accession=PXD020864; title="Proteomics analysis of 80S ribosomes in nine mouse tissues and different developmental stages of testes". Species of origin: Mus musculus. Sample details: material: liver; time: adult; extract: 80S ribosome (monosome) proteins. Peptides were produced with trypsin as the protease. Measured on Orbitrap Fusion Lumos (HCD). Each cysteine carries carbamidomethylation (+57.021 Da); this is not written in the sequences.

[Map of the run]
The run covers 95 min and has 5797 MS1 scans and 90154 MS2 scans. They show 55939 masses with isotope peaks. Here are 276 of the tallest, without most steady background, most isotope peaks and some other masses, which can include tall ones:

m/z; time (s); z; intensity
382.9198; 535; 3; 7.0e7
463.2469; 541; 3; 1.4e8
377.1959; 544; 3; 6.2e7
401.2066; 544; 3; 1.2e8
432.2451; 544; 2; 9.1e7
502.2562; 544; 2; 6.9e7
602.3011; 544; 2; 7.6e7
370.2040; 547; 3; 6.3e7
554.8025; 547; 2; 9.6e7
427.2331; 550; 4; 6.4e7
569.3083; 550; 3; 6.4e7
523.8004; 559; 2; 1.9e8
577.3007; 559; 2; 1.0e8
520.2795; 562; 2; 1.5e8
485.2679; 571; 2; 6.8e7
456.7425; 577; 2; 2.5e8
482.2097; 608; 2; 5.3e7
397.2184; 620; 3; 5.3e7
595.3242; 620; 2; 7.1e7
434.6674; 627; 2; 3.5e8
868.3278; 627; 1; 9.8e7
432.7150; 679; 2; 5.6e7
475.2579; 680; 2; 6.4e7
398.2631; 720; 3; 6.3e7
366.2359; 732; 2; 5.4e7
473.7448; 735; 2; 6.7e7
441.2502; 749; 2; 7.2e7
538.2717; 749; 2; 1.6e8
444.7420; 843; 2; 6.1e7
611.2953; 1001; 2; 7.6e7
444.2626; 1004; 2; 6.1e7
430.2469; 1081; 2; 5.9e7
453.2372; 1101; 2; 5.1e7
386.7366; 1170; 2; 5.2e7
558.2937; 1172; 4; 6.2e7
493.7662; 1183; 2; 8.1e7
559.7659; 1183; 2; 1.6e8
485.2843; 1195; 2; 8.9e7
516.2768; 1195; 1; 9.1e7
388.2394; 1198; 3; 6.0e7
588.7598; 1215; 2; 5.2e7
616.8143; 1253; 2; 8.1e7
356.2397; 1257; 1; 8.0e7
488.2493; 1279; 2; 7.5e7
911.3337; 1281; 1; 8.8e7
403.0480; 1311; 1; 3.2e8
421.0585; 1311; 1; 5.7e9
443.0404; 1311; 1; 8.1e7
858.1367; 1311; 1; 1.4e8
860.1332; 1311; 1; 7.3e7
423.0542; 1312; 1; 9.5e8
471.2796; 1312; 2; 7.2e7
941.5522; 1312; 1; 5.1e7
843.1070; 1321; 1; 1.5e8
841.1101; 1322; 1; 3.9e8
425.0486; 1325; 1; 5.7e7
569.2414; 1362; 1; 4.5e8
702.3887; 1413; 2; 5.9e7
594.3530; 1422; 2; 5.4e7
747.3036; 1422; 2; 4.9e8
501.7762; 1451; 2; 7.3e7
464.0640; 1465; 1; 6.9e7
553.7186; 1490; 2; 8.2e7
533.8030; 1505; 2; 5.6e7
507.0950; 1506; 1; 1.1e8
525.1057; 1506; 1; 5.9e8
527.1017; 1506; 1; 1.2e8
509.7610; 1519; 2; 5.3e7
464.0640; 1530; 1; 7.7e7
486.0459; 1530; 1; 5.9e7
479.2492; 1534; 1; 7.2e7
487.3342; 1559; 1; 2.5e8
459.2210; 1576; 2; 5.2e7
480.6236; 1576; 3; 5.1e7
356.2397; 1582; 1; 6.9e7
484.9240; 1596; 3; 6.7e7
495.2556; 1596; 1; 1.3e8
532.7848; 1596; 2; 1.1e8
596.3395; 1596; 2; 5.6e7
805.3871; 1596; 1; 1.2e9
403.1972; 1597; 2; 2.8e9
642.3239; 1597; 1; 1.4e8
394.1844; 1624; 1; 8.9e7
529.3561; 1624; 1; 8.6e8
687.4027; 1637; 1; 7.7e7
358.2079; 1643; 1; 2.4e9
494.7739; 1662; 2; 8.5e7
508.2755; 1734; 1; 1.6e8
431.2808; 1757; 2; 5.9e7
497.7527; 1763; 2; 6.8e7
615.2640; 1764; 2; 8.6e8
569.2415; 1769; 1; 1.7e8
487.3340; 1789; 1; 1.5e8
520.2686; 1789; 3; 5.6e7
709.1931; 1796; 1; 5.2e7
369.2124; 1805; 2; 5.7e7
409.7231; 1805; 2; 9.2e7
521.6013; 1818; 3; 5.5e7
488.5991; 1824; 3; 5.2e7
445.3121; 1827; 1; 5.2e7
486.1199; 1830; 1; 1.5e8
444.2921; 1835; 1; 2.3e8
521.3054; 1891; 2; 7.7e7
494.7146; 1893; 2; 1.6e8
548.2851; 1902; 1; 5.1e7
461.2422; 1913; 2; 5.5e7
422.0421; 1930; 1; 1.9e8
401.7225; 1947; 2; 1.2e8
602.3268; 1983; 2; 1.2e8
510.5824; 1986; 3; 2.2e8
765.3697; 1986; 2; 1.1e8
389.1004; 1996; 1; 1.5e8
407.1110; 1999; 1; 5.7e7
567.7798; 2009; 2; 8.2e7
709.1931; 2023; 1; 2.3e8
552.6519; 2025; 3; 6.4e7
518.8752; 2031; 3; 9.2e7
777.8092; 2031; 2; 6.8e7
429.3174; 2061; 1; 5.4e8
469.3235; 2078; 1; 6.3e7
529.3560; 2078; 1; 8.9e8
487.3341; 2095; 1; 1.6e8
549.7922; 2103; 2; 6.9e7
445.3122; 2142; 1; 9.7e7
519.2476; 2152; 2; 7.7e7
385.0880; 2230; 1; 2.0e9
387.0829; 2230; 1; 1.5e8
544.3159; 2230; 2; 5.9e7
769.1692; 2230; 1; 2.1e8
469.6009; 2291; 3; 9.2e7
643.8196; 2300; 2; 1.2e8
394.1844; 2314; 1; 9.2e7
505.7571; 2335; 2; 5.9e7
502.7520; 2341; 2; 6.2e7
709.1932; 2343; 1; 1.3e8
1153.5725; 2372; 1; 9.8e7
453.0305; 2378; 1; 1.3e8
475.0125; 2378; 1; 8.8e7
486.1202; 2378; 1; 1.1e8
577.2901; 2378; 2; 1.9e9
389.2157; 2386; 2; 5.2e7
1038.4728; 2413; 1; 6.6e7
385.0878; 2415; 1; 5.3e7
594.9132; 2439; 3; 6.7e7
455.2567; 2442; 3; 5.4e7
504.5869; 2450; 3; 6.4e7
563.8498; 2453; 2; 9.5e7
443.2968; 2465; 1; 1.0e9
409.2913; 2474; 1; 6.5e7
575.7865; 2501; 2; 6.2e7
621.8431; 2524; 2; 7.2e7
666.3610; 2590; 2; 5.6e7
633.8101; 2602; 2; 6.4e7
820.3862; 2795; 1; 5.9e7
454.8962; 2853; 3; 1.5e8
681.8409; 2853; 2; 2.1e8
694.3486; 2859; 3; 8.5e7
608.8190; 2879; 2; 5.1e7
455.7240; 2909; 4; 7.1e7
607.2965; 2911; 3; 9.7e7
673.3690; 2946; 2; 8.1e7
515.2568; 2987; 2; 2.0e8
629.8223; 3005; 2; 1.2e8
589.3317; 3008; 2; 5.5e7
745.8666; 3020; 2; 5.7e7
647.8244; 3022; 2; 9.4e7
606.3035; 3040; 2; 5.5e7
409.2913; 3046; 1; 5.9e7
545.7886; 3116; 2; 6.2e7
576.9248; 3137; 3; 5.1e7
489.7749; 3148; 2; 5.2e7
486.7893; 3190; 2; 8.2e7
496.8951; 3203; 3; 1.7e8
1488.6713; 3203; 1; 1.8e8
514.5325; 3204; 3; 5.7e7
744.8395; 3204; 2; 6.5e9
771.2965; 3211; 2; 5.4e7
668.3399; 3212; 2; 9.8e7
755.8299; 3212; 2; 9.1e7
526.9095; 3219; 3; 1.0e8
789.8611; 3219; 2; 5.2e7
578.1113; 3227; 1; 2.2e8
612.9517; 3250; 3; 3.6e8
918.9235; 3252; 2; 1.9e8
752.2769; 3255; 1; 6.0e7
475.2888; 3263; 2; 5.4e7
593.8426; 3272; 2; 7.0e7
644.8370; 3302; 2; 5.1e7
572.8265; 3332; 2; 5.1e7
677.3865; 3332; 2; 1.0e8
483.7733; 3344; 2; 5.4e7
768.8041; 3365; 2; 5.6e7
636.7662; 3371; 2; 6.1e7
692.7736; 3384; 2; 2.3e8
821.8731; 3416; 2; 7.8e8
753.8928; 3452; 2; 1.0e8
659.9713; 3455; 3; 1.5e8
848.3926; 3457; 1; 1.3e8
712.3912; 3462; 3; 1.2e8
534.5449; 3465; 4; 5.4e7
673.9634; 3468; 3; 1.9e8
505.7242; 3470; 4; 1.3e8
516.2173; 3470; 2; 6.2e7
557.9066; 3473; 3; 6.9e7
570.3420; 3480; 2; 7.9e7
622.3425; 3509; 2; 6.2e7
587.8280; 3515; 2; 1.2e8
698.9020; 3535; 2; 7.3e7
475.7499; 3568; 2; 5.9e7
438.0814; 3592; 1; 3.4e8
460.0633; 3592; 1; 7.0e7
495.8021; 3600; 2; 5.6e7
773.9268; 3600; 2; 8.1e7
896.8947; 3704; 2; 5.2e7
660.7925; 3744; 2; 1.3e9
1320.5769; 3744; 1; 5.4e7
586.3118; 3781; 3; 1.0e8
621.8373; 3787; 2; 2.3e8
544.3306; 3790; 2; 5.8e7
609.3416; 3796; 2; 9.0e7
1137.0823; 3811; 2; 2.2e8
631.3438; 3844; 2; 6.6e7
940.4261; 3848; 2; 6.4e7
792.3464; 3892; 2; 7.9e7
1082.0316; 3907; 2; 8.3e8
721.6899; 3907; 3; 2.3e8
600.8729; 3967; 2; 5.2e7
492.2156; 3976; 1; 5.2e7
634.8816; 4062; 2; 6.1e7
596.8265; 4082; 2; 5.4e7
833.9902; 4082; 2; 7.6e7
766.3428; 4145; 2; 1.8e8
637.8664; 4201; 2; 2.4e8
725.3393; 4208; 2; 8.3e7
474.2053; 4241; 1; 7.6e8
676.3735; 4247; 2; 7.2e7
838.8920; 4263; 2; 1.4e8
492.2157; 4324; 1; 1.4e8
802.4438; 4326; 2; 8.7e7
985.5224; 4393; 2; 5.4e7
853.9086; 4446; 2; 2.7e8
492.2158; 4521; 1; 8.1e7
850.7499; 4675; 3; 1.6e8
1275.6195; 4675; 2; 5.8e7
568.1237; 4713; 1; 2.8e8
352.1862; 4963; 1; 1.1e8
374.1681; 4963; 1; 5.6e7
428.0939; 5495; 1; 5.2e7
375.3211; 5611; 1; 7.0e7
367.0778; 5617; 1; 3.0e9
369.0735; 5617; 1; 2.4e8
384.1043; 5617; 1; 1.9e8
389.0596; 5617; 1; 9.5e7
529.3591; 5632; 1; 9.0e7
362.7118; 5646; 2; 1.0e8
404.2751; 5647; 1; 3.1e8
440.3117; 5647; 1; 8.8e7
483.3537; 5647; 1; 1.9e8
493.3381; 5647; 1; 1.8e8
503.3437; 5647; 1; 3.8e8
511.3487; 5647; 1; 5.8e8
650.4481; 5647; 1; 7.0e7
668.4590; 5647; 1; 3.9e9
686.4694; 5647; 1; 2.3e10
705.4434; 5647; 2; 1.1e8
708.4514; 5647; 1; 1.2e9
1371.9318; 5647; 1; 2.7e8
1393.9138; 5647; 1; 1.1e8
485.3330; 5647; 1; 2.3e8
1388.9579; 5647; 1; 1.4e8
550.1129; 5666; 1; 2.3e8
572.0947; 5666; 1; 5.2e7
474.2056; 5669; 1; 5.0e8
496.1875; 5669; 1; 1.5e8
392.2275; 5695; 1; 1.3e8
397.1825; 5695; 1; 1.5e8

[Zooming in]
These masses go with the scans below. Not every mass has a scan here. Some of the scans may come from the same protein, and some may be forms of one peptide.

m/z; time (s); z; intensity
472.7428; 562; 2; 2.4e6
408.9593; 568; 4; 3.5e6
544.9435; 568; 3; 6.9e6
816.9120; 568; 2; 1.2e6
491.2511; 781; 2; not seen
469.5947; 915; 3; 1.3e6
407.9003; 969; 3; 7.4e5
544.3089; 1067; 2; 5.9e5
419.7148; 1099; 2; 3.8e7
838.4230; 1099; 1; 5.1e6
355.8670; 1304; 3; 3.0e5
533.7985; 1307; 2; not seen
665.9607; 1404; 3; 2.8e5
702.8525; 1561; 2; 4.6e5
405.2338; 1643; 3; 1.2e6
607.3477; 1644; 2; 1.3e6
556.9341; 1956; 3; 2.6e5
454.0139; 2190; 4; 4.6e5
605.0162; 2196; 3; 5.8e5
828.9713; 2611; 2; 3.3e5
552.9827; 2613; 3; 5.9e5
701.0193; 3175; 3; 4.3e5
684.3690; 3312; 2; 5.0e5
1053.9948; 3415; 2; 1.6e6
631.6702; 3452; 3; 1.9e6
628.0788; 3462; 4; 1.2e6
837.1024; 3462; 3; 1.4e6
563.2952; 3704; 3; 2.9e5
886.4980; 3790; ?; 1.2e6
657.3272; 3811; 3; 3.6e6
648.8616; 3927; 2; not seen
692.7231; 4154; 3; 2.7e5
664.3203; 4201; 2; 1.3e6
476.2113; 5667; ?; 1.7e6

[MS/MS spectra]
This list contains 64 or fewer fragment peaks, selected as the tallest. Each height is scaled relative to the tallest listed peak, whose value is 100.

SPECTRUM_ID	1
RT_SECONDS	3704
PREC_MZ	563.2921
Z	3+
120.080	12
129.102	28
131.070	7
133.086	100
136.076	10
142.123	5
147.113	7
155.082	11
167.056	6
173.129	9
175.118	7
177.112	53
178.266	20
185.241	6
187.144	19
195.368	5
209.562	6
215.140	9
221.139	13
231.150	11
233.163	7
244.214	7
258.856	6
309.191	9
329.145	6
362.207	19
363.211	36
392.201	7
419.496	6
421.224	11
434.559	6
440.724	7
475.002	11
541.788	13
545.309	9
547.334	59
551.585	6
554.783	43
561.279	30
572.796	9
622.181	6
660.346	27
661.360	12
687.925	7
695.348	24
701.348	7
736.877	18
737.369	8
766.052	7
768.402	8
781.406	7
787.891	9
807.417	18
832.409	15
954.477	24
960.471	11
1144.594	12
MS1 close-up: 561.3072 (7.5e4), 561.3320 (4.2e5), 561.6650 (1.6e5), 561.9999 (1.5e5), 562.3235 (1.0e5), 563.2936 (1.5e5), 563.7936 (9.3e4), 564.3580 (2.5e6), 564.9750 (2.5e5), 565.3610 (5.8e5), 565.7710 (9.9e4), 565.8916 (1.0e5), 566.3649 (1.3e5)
Ranking: unidentified

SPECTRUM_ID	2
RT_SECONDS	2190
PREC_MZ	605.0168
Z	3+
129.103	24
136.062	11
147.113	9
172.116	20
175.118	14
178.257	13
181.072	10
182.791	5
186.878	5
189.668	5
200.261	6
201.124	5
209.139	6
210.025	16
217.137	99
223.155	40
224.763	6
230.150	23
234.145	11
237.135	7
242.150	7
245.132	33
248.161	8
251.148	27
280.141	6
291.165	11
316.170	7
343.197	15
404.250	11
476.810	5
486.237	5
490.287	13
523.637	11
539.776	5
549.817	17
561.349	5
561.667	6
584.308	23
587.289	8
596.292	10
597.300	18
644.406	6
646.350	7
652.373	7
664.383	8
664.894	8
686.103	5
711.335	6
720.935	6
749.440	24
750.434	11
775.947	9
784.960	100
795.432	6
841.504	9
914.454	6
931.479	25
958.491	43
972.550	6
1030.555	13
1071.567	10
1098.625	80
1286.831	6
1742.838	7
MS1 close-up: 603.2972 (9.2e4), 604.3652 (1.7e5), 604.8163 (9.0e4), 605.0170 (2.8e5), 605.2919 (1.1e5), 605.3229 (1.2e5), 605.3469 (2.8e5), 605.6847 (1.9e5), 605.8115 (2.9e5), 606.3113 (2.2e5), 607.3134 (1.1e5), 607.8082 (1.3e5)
Ranking:
  MIAGITKPTAGQVELKR, very high
Source protein: ATP-binding cassette sub-family A member 6 (Abca6, Q8K441)
Assignments:
- y1, 175.118
- y5, 644.406
- y10, 1098.625
- y10(2+), 549.817
- y12(2+), 664.383
- y13(2+), 720.935
- y14(2+), 749.440
- y15(2+), 784.960
- y16(2+), 841.504
- b2, 245.132
- b3, 316.170
- y15-H2O(2+), 775.947
- b8-NH3, 795.432
- a2, 217.137
- int(TK), 230.150
- int(IAG), 242.150
- int(AGIT), 343.197

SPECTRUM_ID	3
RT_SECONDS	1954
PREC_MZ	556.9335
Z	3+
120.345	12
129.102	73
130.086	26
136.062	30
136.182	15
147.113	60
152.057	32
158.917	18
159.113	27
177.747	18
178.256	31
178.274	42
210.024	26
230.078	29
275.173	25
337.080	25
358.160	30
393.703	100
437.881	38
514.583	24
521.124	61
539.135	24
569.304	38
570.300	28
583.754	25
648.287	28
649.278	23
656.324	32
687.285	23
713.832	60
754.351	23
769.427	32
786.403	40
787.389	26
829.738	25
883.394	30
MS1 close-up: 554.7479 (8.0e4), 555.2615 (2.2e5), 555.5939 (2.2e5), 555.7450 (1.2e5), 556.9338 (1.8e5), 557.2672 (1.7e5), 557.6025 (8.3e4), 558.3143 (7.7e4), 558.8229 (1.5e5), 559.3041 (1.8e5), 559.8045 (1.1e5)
Ranking:
  [+42.0106]-SLDMKEHPDAEVQK, very high
Source protein: Thiopurine S-methyltransferase (Tpmt, O55060)
Assignments:
- y1, 147.113
- y2, 275.173
- y7, 786.403
- y7(2+), 393.703
- y11(2+), 656.324
- y11(3+), 437.881
- y12(2+), 713.832
- b3, 358.160
- b7, 883.394
- b10(2+), 583.754
- b11(2+), 648.287
- y1-H2O, 129.102
- y1-NH3, 130.086

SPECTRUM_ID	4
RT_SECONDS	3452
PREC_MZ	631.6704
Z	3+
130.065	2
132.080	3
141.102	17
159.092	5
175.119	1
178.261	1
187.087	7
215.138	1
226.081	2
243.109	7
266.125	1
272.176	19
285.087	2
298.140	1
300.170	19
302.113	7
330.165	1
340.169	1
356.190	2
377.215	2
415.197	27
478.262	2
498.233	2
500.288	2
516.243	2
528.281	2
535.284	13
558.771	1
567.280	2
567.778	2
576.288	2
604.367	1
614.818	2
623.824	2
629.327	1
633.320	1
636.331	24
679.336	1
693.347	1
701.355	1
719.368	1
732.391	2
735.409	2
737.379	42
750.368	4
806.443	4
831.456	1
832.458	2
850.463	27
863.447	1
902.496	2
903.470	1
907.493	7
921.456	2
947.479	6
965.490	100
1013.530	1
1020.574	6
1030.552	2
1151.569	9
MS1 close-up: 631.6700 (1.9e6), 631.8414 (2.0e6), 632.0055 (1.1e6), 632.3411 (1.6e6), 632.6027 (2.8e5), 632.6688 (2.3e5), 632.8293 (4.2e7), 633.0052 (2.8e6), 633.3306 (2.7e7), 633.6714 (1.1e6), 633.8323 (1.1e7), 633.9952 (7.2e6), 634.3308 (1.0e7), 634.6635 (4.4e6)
Ranking:
  HQVWQAIQAVVKDNEK, high
Source protein: ATP-binding cassette sub-family A member 6 (Abca6, Q8K441)
Assignments:
- y5, 633.320
- y6, 732.391
- y7, 831.456
- y8, 902.496
- y9, 1030.552
- b2, 266.125
- b5, 679.336
- b5(2+), 340.169
- b6, 750.368
- b7, 863.447
- y3-NH3(2+), 187.087
- y9-NH3, 1013.530
- imm W, 159.092
Likely also present: NQLTAMSSVLAK/2 at m/z 631.84, with b2 243.109, b3 356.190, b5 528.281, y6 604.367, y7 735.409, y8 806.443, y9 907.493, y10 1020.574

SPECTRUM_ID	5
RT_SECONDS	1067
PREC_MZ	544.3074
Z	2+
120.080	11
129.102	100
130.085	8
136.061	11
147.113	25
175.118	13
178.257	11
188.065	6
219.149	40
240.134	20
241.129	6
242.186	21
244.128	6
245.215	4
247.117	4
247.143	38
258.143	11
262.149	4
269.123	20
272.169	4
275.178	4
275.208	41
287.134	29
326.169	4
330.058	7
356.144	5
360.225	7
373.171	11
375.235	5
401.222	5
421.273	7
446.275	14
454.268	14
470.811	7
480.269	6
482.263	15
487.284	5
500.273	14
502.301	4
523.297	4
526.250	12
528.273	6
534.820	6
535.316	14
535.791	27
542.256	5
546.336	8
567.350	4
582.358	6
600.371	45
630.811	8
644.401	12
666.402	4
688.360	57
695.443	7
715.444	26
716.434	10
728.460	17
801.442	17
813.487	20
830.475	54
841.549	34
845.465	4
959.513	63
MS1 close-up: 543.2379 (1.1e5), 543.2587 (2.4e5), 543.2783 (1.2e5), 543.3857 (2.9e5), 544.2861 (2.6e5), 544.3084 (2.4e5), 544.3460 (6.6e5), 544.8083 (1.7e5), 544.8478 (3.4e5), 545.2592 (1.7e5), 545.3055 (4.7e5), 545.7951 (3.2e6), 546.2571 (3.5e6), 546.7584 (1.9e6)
Ranking:
  KEDAVVAISR, very high
Source protein: ATP-binding cassette sub-family A member 6 (Abca6, Q8K441)
Assignments:
- y1, 175.118
- y2, 262.149
- y3, 375.235
- y4, 446.275
- y6, 644.401
- y7, 715.444
- y8, 830.475
- y9, 959.513
- y9(2+), 480.269
- b2, 258.143
- b3, 373.171
- b2-H2O, 240.134
- b3-NH3, 356.144
- b5-NH3, 526.250
- prec-NH3(2+), 535.791

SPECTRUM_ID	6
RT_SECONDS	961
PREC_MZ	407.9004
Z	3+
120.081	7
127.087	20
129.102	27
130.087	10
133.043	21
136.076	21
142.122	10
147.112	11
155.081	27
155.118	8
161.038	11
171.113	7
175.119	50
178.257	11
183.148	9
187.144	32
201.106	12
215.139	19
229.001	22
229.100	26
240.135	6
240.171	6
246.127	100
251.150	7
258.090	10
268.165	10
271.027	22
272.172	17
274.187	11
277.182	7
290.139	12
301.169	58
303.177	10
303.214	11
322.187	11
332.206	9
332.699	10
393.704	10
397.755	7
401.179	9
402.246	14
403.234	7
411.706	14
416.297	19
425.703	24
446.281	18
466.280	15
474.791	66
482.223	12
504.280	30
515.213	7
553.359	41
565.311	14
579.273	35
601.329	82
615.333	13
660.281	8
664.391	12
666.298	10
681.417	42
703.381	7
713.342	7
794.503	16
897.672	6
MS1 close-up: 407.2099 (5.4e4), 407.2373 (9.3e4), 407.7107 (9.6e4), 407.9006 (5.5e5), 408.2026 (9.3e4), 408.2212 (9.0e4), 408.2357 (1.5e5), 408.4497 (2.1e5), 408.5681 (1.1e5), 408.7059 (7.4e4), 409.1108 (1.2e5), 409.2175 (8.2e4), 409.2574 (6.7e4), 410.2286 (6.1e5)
Ranking:
  CIGPIQHLKR, very high
Source protein: ATP-binding cassette sub-family A member 6 (Abca6, Q8K441)
Assignments:
- y1, 175.119
- y2, 303.214
- y3, 416.297
- y4, 553.359
- y4(2+), 277.182
- y5, 681.417
- y6, 794.503
- y6(2+), 397.755
- y7(2+), 446.281
- y8(2+), 474.791
- y5-NH3, 664.391
- y5-NH3(2+), 332.699
- y8-NH3(2+), 466.280
- a1, 133.043
- a2, 246.127
- int(IGP), 268.165

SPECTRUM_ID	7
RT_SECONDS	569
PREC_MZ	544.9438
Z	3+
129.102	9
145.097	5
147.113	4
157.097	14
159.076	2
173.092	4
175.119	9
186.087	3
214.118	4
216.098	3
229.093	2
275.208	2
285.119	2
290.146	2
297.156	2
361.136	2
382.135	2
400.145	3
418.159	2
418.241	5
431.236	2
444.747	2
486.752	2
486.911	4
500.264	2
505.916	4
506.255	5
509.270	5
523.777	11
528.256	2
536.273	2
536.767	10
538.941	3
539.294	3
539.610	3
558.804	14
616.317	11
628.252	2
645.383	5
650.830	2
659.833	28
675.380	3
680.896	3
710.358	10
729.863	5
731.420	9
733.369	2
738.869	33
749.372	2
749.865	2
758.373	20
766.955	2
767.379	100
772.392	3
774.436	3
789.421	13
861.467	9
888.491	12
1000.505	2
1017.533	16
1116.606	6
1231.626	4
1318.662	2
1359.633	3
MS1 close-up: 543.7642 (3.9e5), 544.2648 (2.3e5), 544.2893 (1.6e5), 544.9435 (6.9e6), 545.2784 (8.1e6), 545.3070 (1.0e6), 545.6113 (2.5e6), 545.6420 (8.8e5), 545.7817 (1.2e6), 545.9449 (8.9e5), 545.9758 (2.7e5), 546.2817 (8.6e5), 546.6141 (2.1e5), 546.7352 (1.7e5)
Ranking:
  VGGTSDVEVNEKKDR, very high
Source protein: 60 kDa heat shock protein, mitochondrial (Hspd1, P63038)
Assignments:
- y1, 175.119
- y2, 290.146
- y3, 418.241
- y5, 675.380
- y6, 789.421
- y7, 888.491
- y7(2+), 444.747
- y8, 1017.533
- y8(2+), 509.270
- y9, 1116.606
- y9(2+), 558.804
- y10, 1231.626
- y10(2+), 616.317
- y11, 1318.662
- y11(2+), 659.833
- y12(2+), 710.358
- y13(2+), 738.869
- y14(2+), 767.379
- b2, 157.097
- b3, 214.118
- b14(2+), 729.863
- y6-NH3, 772.392
- y8-NH3, 1000.505
- y8-H2O(2+), 500.264
- y11-H2O(2+), 650.830
- y14-H2O(2+), 758.373
- b4-H2O, 297.156
- a2, 129.102
- prec-H2O(3+), 538.941
- int(GT), 159.076
- int(GGT), 216.098
- int(GTSD), 361.136

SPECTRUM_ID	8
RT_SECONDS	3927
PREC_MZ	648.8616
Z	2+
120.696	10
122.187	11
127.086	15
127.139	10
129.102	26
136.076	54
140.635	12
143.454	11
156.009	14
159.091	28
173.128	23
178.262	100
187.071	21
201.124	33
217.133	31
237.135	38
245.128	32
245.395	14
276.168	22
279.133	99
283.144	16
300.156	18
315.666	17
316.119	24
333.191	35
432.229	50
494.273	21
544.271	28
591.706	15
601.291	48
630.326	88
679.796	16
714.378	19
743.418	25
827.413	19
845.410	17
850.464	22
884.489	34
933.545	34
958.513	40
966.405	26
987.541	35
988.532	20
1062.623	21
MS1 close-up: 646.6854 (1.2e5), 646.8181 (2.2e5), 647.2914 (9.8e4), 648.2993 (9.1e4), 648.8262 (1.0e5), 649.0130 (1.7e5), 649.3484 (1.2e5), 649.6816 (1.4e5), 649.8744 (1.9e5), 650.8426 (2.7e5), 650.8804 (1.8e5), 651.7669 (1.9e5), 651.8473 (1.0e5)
Ranking:
  GEILGLLGPDGAGK, high
Source protein: ATP-binding cassette sub-family A member 6 (Abca6, Q8K441)
Assignments:
- y6, 544.271
- y7, 601.291
- y8, 714.378
- y10, 884.489
- b2, 187.071
- b3, 300.156
- y1-H2O, 129.102

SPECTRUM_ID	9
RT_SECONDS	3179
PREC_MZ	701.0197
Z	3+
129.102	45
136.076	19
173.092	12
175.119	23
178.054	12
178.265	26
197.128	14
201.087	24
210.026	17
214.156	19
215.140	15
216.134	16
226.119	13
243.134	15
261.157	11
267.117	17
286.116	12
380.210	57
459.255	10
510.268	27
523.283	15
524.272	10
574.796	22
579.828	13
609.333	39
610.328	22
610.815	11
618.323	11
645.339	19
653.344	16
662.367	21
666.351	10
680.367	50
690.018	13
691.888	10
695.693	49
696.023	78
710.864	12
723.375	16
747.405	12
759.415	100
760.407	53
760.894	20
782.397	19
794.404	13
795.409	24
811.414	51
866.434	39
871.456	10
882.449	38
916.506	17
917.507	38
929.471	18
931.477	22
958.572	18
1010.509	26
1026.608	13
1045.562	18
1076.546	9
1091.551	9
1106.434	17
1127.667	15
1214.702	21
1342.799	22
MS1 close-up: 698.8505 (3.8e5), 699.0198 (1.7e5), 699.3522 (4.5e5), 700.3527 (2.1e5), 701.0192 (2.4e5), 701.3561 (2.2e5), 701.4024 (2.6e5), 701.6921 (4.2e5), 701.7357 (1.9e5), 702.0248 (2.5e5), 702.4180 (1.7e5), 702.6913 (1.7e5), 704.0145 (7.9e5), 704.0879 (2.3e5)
Ranking:
  AEATTLHAAPQGAAMAVSTFR, very high
Source protein: Complement component C8 gamma chain (C8g, Q8VCG4)
Assignments:
- y1, 175.119
- y4, 510.268
- y5, 609.333
- y6, 680.367
- y7, 811.414
- y8, 882.449
- y10, 1010.509
- y12(2+), 618.323
- b2, 201.087
- b8, 795.409
- b9, 866.434
- b11, 1091.551
- b12(2+), 574.796
- y6-H2O, 662.367
- a2, 173.092

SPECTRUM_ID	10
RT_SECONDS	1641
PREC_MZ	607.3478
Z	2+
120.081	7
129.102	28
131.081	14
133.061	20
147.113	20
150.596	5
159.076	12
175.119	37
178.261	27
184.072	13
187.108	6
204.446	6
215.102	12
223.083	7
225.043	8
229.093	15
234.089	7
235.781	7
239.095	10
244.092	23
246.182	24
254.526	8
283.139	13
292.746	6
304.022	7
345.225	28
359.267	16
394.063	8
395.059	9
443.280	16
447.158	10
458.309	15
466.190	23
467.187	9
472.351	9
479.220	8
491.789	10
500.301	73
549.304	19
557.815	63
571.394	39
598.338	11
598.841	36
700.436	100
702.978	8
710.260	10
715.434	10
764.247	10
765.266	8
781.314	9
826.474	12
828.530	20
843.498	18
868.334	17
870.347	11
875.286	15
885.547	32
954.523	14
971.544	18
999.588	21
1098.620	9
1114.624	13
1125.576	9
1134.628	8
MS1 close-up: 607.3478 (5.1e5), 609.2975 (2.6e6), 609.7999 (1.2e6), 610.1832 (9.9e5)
Ranking:
  VDNGKELIAVR, very high
Source protein: Fatty acid-binding protein, intestinal (Fabp2, P55050)
Assignments:
- y1, 175.119
- y3, 345.225
- y4, 458.309
- y5, 571.394
- y6, 700.436
- y7, 828.530
- y8, 885.547
- y8(2+), 443.280
- y9, 999.588
- y9(2+), 500.301
- y10, 1114.624
- y10(2+), 557.815
- b2, 215.102
- y9-NH3(2+), 491.789
- y10-NH3(2+), 549.304
- a2, 187.108
- prec-H2O(2+), 598.338
- prec-NH3(2+), 598.841

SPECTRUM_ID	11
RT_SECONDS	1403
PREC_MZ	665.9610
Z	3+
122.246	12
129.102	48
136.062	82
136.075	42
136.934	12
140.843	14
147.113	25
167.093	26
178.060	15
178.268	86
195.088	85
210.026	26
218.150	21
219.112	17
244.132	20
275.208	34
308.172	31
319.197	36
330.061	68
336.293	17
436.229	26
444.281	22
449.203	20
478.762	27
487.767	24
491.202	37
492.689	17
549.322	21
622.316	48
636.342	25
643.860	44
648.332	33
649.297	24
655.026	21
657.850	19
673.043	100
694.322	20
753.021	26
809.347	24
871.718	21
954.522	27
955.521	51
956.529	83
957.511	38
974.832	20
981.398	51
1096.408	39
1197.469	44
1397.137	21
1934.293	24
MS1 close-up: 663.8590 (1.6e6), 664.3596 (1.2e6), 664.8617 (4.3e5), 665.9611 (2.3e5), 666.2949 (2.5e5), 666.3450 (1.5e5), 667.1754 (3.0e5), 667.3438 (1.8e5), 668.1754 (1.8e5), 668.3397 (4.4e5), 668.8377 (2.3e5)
Ranking:
  GHIQLSYTDGDDCGSDKK, very high
Source protein: Cation-independent mannose-6-phosphate receptor (Igf2r, Q07113)
Assignments:
- y1, 147.113
- y2, 275.208
- y6, 694.322
- y7, 809.347
- y9, 981.398
- y9(2+), 491.202
- y11, 1197.469
- b2, 195.088
- b3, 308.172
- b4, 436.229
- b5, 549.322
- b6, 636.342
- y1-H2O, 129.102
- a2, 167.093
- imm Y, 136.075

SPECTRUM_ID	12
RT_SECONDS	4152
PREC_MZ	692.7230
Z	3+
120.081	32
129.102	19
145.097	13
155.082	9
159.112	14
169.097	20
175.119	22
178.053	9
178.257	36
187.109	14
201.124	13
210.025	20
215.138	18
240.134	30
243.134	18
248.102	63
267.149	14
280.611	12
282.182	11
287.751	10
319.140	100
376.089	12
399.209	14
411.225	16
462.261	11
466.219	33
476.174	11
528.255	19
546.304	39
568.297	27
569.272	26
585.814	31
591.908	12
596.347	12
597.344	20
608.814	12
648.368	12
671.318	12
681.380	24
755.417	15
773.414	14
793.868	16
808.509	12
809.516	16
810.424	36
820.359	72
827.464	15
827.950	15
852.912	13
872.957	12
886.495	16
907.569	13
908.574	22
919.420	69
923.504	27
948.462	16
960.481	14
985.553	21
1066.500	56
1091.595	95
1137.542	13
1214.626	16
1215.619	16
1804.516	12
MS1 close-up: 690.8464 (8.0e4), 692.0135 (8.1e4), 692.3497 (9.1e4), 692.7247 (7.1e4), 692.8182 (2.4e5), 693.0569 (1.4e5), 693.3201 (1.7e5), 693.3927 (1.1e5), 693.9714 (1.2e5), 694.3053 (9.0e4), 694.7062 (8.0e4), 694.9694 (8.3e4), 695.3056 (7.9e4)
Ranking: no peptide assigned

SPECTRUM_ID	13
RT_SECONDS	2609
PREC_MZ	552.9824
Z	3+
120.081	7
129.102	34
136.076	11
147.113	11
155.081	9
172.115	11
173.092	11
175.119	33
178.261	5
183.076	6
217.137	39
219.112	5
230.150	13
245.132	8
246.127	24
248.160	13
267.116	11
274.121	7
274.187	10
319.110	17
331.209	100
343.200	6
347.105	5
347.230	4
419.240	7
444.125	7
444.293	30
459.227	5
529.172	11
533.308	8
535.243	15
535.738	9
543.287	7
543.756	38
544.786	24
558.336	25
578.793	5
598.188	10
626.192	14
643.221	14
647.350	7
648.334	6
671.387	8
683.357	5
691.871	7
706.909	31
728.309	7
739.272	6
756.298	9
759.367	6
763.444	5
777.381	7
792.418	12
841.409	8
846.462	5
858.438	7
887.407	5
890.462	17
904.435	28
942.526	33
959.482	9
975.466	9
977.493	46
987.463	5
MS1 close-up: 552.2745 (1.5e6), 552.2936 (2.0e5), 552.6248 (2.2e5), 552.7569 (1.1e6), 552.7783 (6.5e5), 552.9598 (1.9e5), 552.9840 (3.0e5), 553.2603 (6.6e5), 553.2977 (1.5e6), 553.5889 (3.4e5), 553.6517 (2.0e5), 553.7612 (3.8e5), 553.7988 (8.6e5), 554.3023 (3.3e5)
Relative to scan 2, the neutral mass is about 156.10 Da lighter. Recurring here: scan 2's b2. Moved by the same mass, divided by the ion's charge: that scan's y10 to 942.526 (y9 here), y14(2+) to 671.387 (y13(2+) here), y15(2+) to 706.909 (y14(2+) here), y16(2+) to 763.444 (y15(2+) here).
Ranking:
  MIAGITKPTAGQVELK, high
Source protein: ATP-binding cassette sub-family A member 6 (Abca6, Q8K441)
Assignments:
- y1, 147.113
- y9, 942.526
- y13(2+), 671.387
- y14(2+), 706.909
- y15(2+), 763.444
- b2, 245.132
- y1-H2O, 129.102
- a2, 217.137
Likely also present: KSLEDWVTK/2 at m/z 553.30, with y2 248.160, y3 347.230, y4 533.308, y5 648.334, b6 759.367, y6 777.381, b7 858.438, y7 890.462, b8 959.482, y8 977.493

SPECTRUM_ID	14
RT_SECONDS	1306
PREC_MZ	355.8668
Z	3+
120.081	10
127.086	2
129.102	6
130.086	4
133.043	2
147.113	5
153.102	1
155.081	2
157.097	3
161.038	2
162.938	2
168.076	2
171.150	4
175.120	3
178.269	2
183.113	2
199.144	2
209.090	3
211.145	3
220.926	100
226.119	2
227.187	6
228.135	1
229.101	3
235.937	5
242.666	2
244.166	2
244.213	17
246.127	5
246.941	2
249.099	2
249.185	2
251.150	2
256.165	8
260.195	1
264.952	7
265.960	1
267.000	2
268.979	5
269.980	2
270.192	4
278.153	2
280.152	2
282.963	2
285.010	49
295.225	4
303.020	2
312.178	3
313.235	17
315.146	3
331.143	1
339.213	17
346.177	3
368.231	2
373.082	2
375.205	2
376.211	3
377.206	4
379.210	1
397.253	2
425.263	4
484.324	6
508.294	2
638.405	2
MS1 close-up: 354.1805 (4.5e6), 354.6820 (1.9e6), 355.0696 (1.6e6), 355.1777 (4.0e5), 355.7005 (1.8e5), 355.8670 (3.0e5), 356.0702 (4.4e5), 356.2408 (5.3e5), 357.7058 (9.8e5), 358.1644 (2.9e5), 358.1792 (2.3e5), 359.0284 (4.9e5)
Compared with scan 6, the neutral mass is about 156.10 Da lighter. Shifted by that mass, divided by the ion's charge: scan 6's y2 to 147.113 (y1 here), y3 to 260.195 (y2 here), y4 to 397.253 (y3 here), y6 to 638.405 (y5 here), y7(2+) to 368.231 (y6(2+) here).
Ranking:
  CIGPIQHLK, high
Source protein: ATP-binding cassette sub-family A member 6 (Abca6, Q8K441)
Assignments:
- y1, 147.113
- y2, 260.195
- y3, 397.253
- y5, 638.405
- y6(2+), 368.231
- b3, 331.143
- y1-H2O, 129.102
- y1-NH3, 130.086
- y4-NH3, 508.294
- a1, 133.043
- a2, 246.127

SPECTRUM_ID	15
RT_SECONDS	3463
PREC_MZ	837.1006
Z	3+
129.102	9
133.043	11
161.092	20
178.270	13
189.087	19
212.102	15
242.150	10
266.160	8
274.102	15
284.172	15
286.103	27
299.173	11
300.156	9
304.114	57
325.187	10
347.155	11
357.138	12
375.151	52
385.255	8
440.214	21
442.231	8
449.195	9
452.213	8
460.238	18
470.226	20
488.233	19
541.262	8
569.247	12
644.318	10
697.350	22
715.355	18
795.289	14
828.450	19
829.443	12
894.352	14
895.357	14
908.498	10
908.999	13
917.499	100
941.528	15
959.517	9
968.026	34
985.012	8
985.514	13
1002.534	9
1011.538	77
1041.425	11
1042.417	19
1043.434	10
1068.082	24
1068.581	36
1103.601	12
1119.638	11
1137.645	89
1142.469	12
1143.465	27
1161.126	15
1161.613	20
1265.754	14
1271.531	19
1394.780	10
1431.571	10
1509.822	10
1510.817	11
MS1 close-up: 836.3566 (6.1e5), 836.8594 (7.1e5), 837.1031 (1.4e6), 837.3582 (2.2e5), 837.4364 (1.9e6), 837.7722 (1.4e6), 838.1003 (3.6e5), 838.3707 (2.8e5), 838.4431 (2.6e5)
Ranking:
  TSDALSTPNLDEKPVIIASCLHK, very high
Source protein: ATP-binding cassette sub-family A member 6 (Abca6, Q8K441)
Assignments:
- y2, 284.172
- y5, 644.318
- y6, 715.355
- y7, 828.450
- y8, 941.528
- y10, 1137.645
- y11, 1265.754
- y12, 1394.780
- y13, 1509.822
- y16(2+), 917.499
- y17(2+), 968.026
- y18(2+), 1011.538
- y19(2+), 1068.082
- y20(2+), 1103.601
- y21(2+), 1161.126
- b2, 189.087
- b3, 304.114
- b4, 375.151
- b5, 488.233
- y1-H2O, 129.102
- y2-H2O, 266.160
- y6-H2O, 697.350
- y10-H2O, 1119.638
- y16-H2O(2+), 908.498
- y17-NH3(2+), 959.517
- y18-H2O(2+), 1002.534
- b3-H2O, 286.103
- b4-H2O, 357.138
- b5-H2O, 470.226
- a2, 161.092
- a4, 347.155
- a5, 460.238
- int(PN), 212.102
- int(SDA), 274.102
- int(DAL), 300.156
- int(PNL), 325.187
- int(PNLD), 440.214
- imm C(cam), 133.043
- y16-H2O(2+) isotope, 908.999
- y19(2+) isotope, 1068.581
- y13 isotope, 1510.817

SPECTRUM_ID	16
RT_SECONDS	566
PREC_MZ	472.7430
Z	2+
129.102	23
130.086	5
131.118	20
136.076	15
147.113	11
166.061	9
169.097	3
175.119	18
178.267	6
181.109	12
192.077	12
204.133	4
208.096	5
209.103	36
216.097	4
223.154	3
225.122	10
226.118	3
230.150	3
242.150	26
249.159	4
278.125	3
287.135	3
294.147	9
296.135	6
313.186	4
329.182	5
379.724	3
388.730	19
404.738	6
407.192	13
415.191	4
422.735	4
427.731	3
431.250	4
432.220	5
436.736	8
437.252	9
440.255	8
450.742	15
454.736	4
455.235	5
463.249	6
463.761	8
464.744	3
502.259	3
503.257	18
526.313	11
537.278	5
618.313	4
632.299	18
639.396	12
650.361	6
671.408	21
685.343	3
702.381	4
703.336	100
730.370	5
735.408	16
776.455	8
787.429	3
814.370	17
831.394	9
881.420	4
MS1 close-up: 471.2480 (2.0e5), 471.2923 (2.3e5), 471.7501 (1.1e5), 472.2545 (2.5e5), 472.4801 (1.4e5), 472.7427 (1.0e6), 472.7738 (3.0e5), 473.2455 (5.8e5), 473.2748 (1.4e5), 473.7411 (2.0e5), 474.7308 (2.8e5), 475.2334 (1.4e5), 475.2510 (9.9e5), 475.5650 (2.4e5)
Ranking:
  LQAEAQER, very high
Source protein: Large ribosomal subunit protein mL64 (Gadd45gip1, Q9CR59)
Assignments:
- y1, 175.119
- y3, 432.220
- y4, 503.257
- y5, 632.299
- y6, 703.336
- y7, 831.394
- b2, 242.150
- b3, 313.186
- y2-NH3, 287.135
- y3-NH3, 415.191
- y7-NH3, 814.370
- y7-H2O(2+), 407.192
- b2-NH3, 225.122
Likely also present: AHSIQIM[+15.9949]K/2 at m/z 472.25, with y1 147.113, b2 209.103, y2 294.147, b3 296.135, b5 537.278, b6 650.361, y6 735.408

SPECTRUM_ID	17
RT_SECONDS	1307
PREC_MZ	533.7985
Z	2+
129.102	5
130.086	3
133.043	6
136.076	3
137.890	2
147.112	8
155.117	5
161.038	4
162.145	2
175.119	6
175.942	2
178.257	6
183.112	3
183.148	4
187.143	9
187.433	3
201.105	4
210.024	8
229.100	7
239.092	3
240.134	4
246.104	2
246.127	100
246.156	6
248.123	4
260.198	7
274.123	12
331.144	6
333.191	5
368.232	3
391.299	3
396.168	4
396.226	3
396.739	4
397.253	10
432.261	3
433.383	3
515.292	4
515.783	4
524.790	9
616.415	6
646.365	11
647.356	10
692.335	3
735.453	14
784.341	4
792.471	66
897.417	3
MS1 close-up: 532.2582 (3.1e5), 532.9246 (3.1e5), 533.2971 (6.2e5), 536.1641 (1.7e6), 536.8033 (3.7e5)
Ranking:
  CIGPIQHLK at M+1, very high
Source protein: ATP-binding cassette sub-family A member 6 (Abca6, Q8K441)
Assignments:
- y1, 147.112
- y2, 260.198
- y3, 397.253
- y6, 735.453
- y6(2+), 368.232
- y7, 792.471
- y7(2+), 396.739
- b2, 274.123
- b3, 331.144
- y1-H2O, 129.102
- y1-NH3, 130.086
- a1, 133.043
- a2, 246.127
- prec-NH3(2+), 524.790
- int(GPIQ), 396.226

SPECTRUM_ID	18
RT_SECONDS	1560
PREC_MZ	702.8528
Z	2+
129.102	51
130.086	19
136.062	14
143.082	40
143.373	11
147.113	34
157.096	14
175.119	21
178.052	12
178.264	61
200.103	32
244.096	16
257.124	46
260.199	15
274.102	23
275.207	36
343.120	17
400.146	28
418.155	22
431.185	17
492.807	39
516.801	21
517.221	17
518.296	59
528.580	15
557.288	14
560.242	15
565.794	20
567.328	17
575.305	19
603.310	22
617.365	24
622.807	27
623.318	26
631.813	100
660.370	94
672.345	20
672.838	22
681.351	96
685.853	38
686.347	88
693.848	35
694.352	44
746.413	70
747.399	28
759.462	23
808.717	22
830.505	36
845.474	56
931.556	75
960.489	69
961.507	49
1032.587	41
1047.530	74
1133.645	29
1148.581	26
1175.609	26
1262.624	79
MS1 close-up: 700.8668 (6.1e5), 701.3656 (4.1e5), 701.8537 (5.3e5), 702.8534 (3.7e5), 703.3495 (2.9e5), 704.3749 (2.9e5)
Ranking:
  [+43.0058]-VGGTSDVEVNEKK, high
Source protein: 60 kDa heat shock protein, mitochondrial (Hspd1, P63038)
Assignments:
- y1, 147.113
- y2, 275.207
- y4, 518.296
- y5, 617.365
- y6, 746.413
- y7, 845.474
- y8, 960.489
- y9, 1047.530
- y10, 1148.581
- y11(2+), 603.310
- y12, 1262.624
- y12(2+), 631.813
- b1, 143.082
- b2, 200.103
- b3, 257.124
- b6, 560.242
- y1-H2O, 129.102
- y1-NH3, 130.086
- y10-H2O(2+), 565.794
- y12-H2O(2+), 622.807
- prec-H2O(2+), 693.848
- prec-H2O(2+) isotope, 694.352

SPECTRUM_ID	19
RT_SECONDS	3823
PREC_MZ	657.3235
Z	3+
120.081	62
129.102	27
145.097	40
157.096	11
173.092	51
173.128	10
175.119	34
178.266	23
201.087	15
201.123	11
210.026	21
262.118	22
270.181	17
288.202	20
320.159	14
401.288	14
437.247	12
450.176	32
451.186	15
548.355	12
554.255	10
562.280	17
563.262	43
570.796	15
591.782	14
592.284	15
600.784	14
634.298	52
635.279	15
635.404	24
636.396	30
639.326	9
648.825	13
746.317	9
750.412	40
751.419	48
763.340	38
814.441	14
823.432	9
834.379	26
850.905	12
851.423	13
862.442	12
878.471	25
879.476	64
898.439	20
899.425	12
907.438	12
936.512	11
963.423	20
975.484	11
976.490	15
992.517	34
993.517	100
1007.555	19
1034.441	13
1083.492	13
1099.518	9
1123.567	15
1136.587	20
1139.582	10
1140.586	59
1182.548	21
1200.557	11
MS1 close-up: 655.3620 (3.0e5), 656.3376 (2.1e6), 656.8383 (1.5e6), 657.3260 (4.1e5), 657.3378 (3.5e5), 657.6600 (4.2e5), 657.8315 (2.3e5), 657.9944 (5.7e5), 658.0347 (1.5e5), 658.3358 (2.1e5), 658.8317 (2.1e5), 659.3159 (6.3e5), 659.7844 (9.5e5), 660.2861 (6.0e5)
Ranking:
  GVLLSTHDLAEAEALCDR, very high
Source protein: ATP-binding cassette sub-family A member 6 (Abca6, Q8K441)
Assignments:
- y1, 175.119
- y3, 450.176
- y4, 563.262
- y5, 634.298
- y6, 763.340
- y7, 834.379
- y8, 963.423
- y9, 1034.441
- y15(2+), 850.905
- y16(2+), 907.438
- b2, 157.096
- b3, 270.181
- b8, 823.432
- b9, 936.512
- b10, 1007.555
- b11, 1136.587
- b17(2+), 898.439
- y6-NH3, 746.317
- a2, 129.102
Likely also present: TAFNQDSFLLR/2 at m/z 656.33, with b2 173.092, y2 288.202, b3 320.159, y3 401.288, y4 548.355, y6 750.412, y7 878.471, y8 992.517, y9 1139.582

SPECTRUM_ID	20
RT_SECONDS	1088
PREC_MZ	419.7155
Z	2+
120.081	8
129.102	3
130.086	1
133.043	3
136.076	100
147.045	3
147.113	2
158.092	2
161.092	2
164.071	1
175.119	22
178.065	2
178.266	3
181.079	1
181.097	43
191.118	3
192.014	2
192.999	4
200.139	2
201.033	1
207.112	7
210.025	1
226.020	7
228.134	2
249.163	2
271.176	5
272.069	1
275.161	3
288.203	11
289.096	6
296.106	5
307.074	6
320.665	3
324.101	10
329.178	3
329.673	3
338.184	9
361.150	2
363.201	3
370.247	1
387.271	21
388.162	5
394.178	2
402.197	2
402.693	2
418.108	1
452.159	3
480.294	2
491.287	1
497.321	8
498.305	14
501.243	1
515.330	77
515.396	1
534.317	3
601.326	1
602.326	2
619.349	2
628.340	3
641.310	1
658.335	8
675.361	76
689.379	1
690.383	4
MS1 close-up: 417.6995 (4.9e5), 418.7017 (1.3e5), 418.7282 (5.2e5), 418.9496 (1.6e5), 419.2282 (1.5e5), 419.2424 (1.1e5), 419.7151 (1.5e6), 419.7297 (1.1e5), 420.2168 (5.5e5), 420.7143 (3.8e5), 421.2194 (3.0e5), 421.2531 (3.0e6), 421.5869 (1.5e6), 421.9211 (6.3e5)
Ranking:
  YCAGLVR, high
  YCAGVLR, very low
These differ by one swap of neighbours.
Source protein: GTPase Era, mitochondrial (Eral1, Q9CZU4)
Assignments (first sequence):
- y1, 175.119
- y3, 387.271
- y5, 515.330
- y6, 675.361
- y6(2+), 338.184
- b2, 324.101
- b4, 452.159
- y1-NH3, 158.092
- y3-NH3, 370.247
- y5-NH3, 498.305
- y6-NH3, 658.335
- y6-NH3(2+), 329.673
- a2, 296.106
- int(CAG), 289.096
- imm C(cam), 133.043
- imm Y, 136.076

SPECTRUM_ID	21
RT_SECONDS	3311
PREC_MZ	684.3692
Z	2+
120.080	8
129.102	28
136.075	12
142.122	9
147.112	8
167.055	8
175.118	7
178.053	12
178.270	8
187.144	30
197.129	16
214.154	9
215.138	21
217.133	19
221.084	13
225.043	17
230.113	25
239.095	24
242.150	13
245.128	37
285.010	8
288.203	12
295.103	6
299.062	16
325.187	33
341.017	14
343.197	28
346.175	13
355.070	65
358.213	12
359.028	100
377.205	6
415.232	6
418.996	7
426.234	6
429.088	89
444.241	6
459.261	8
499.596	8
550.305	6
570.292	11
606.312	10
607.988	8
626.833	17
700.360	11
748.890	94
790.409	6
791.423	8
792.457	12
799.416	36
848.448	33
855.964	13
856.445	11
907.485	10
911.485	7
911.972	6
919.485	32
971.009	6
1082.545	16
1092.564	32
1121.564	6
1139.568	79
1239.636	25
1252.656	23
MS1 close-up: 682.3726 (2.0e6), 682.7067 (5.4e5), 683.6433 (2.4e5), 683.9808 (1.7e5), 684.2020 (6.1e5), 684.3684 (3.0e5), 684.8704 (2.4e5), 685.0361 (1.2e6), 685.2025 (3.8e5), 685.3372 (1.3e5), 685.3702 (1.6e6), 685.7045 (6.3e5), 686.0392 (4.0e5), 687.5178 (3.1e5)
Ranking:
  KFGQDYVLELR, high
Source protein: ATP-binding cassette sub-family A member 6 (Abca6, Q8K441)
Assignments:
- y1, 175.118
- y2, 288.203
- y6, 792.457
- y7, 907.485
- y9, 1092.564
- y10, 1239.636
- imm F, 120.080
- imm Y, 136.075
Likely also present: ITQLTPFIGYAGGKTQTEK/3 at m/z 685.04, with y1 147.112, b2 215.138, b3 343.197, y7 791.423, y8 848.448, y9 919.485, y10 1082.545, y11 1139.568, y12 1252.656

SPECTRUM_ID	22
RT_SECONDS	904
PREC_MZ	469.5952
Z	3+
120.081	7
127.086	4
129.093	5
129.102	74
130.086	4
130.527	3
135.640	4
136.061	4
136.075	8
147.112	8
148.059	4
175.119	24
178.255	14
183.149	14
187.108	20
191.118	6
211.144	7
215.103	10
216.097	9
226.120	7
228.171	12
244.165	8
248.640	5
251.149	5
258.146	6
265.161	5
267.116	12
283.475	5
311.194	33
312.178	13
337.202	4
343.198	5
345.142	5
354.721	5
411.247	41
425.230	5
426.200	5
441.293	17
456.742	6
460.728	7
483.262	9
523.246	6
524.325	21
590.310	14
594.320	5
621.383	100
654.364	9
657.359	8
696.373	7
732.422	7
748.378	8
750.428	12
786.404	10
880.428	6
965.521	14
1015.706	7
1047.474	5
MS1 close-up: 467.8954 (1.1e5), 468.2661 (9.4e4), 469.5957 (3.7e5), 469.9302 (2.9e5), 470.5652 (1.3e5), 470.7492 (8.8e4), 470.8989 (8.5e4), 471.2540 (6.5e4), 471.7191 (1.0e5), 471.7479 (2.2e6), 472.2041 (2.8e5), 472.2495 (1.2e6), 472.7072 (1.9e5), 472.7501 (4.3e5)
Ranking:
  VKDVSQEPLVHR, very high
Source protein: ATP-binding cassette sub-family A member 6 (Abca6, Q8K441)
Assignments:
- y1, 175.119
- y2, 312.178
- y3, 411.247
- y4, 524.325
- y5, 621.383
- y5(2+), 311.194
- y6, 750.428
- y8, 965.521
- y8(2+), 483.262
- y10(2+), 590.310
- y11(2+), 654.364
- b2, 228.171
- b3, 343.198
- b6, 657.359
- b7, 786.404
- y6-H2O, 732.422
- b2-NH3, 211.144
- int(VS), 187.108
- int(DV), 215.103
- int(SQ), 216.097
- int(SQE), 345.142

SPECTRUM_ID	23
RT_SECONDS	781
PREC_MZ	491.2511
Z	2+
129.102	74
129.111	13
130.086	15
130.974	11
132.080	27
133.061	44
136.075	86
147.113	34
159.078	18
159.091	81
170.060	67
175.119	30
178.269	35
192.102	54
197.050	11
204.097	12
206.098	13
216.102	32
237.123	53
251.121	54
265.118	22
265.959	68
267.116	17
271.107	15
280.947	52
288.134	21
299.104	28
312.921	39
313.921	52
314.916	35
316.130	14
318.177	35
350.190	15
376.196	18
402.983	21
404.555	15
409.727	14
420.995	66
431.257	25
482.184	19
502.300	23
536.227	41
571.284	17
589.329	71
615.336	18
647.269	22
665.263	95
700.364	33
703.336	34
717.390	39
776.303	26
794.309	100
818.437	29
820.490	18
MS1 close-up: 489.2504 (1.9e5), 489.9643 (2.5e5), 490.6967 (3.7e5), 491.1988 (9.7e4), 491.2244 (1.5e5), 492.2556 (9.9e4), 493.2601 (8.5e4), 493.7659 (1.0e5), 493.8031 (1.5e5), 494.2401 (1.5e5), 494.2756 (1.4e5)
Ranking:
  YTQSALNGK, very high
Source protein: Metalloreductase STEAP4 (Steap4, Q923B6)
Assignments:
- y1, 147.113
- y3, 318.177
- y4, 431.257
- y5, 502.300
- y6, 589.329
- y7, 717.390
- y8, 818.437
- y8(2+), 409.727
- b2, 265.118
- y1-H2O, 129.102
- y1-NH3, 130.086
- y7-NH3, 700.364
- y7-H2O(2+), 350.190
- a2, 237.123
- imm Y, 136.075
Likely also present: WEECSNR/2 at m/z 490.70, with y1 175.119, b2 316.130, y3 376.196, y4 536.227, y5 665.263, y6 794.309

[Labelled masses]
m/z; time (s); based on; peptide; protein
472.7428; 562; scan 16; LQAEAQER; Gadd45gip1
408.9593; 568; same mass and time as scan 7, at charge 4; VGGTSDVEVNEKKDR; Hspd1
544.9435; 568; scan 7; VGGTSDVEVNEKKDR; Hspd1
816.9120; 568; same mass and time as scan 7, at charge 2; VGGTSDVEVNEKKDR; Hspd1
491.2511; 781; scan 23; YTQSALNGK; Steap4
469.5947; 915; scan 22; VKDVSQEPLVHR; Abca6
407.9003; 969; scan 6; CIGPIQHLKR; Abca6
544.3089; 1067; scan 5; KEDAVVAISR; Abca6
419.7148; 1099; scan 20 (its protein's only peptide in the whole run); YCAGLVR; Eral1 (rests on one peptide)
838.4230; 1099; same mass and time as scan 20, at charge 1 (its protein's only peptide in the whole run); YCAGLVR; Eral1 (rests on one peptide)
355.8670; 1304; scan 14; CIGPIQHLK; Abca6
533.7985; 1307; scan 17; CIGPIQHLK at M+1; Abca6
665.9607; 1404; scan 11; GHIQLSYTDGDDCGSDKK; Igf2r
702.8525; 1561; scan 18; [+43.0058]-VGGTSDVEVNEKK; Hspd1
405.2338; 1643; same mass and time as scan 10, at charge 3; VDNGKELIAVR; Fabp2
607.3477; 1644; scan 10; VDNGKELIAVR; Fabp2
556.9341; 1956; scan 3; [+42.0106]-SLDMKEHPDAEVQK; Tpmt
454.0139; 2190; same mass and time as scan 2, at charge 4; MIAGITKPTAGQVELKR; Abca6
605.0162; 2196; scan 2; MIAGITKPTAGQVELKR; Abca6
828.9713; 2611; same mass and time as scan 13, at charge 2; MIAGITKPTAGQVELK; Abca6
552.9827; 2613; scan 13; MIAGITKPTAGQVELK; Abca6
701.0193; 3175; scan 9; AEATTLHAAPQGAAMAVSTFR; C8g
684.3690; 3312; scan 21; KFGQDYVLELR; Abca6
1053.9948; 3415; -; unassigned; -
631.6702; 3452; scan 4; HQVWQAIQAVVKDNEK; Abca6
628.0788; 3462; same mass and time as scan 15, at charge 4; TSDALSTPNLDEKPVIIASCLHK; Abca6
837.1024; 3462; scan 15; TSDALSTPNLDEKPVIIASCLHK; Abca6
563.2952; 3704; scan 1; unassigned; -
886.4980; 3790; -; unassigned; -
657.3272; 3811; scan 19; GVLLSTHDLAEAEALCDR; Abca6
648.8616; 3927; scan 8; GEILGLLGPDGAGK; Abca6
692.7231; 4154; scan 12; unassigned; -
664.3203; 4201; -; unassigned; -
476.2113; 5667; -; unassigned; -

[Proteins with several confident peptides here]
- Scans 2, 4, 5, 6, 8, 13, 14, 15, 17, 19, 21 and 22: 11 peptides of ATP-binding cassette sub-family A member 6 (Abca6, Q8K441). These scans cover residues 1262-1284, 1313-1326, 1332-1348, 1393-1402, 1456-1489 and 1500-1532 of its 1624 residues.
- Scans 7 and 18: 2 peptides of 60 kDa heat shock protein, mitochondrial (Hspd1, P63038). These scans cover residues 406-420 of its 573 residues.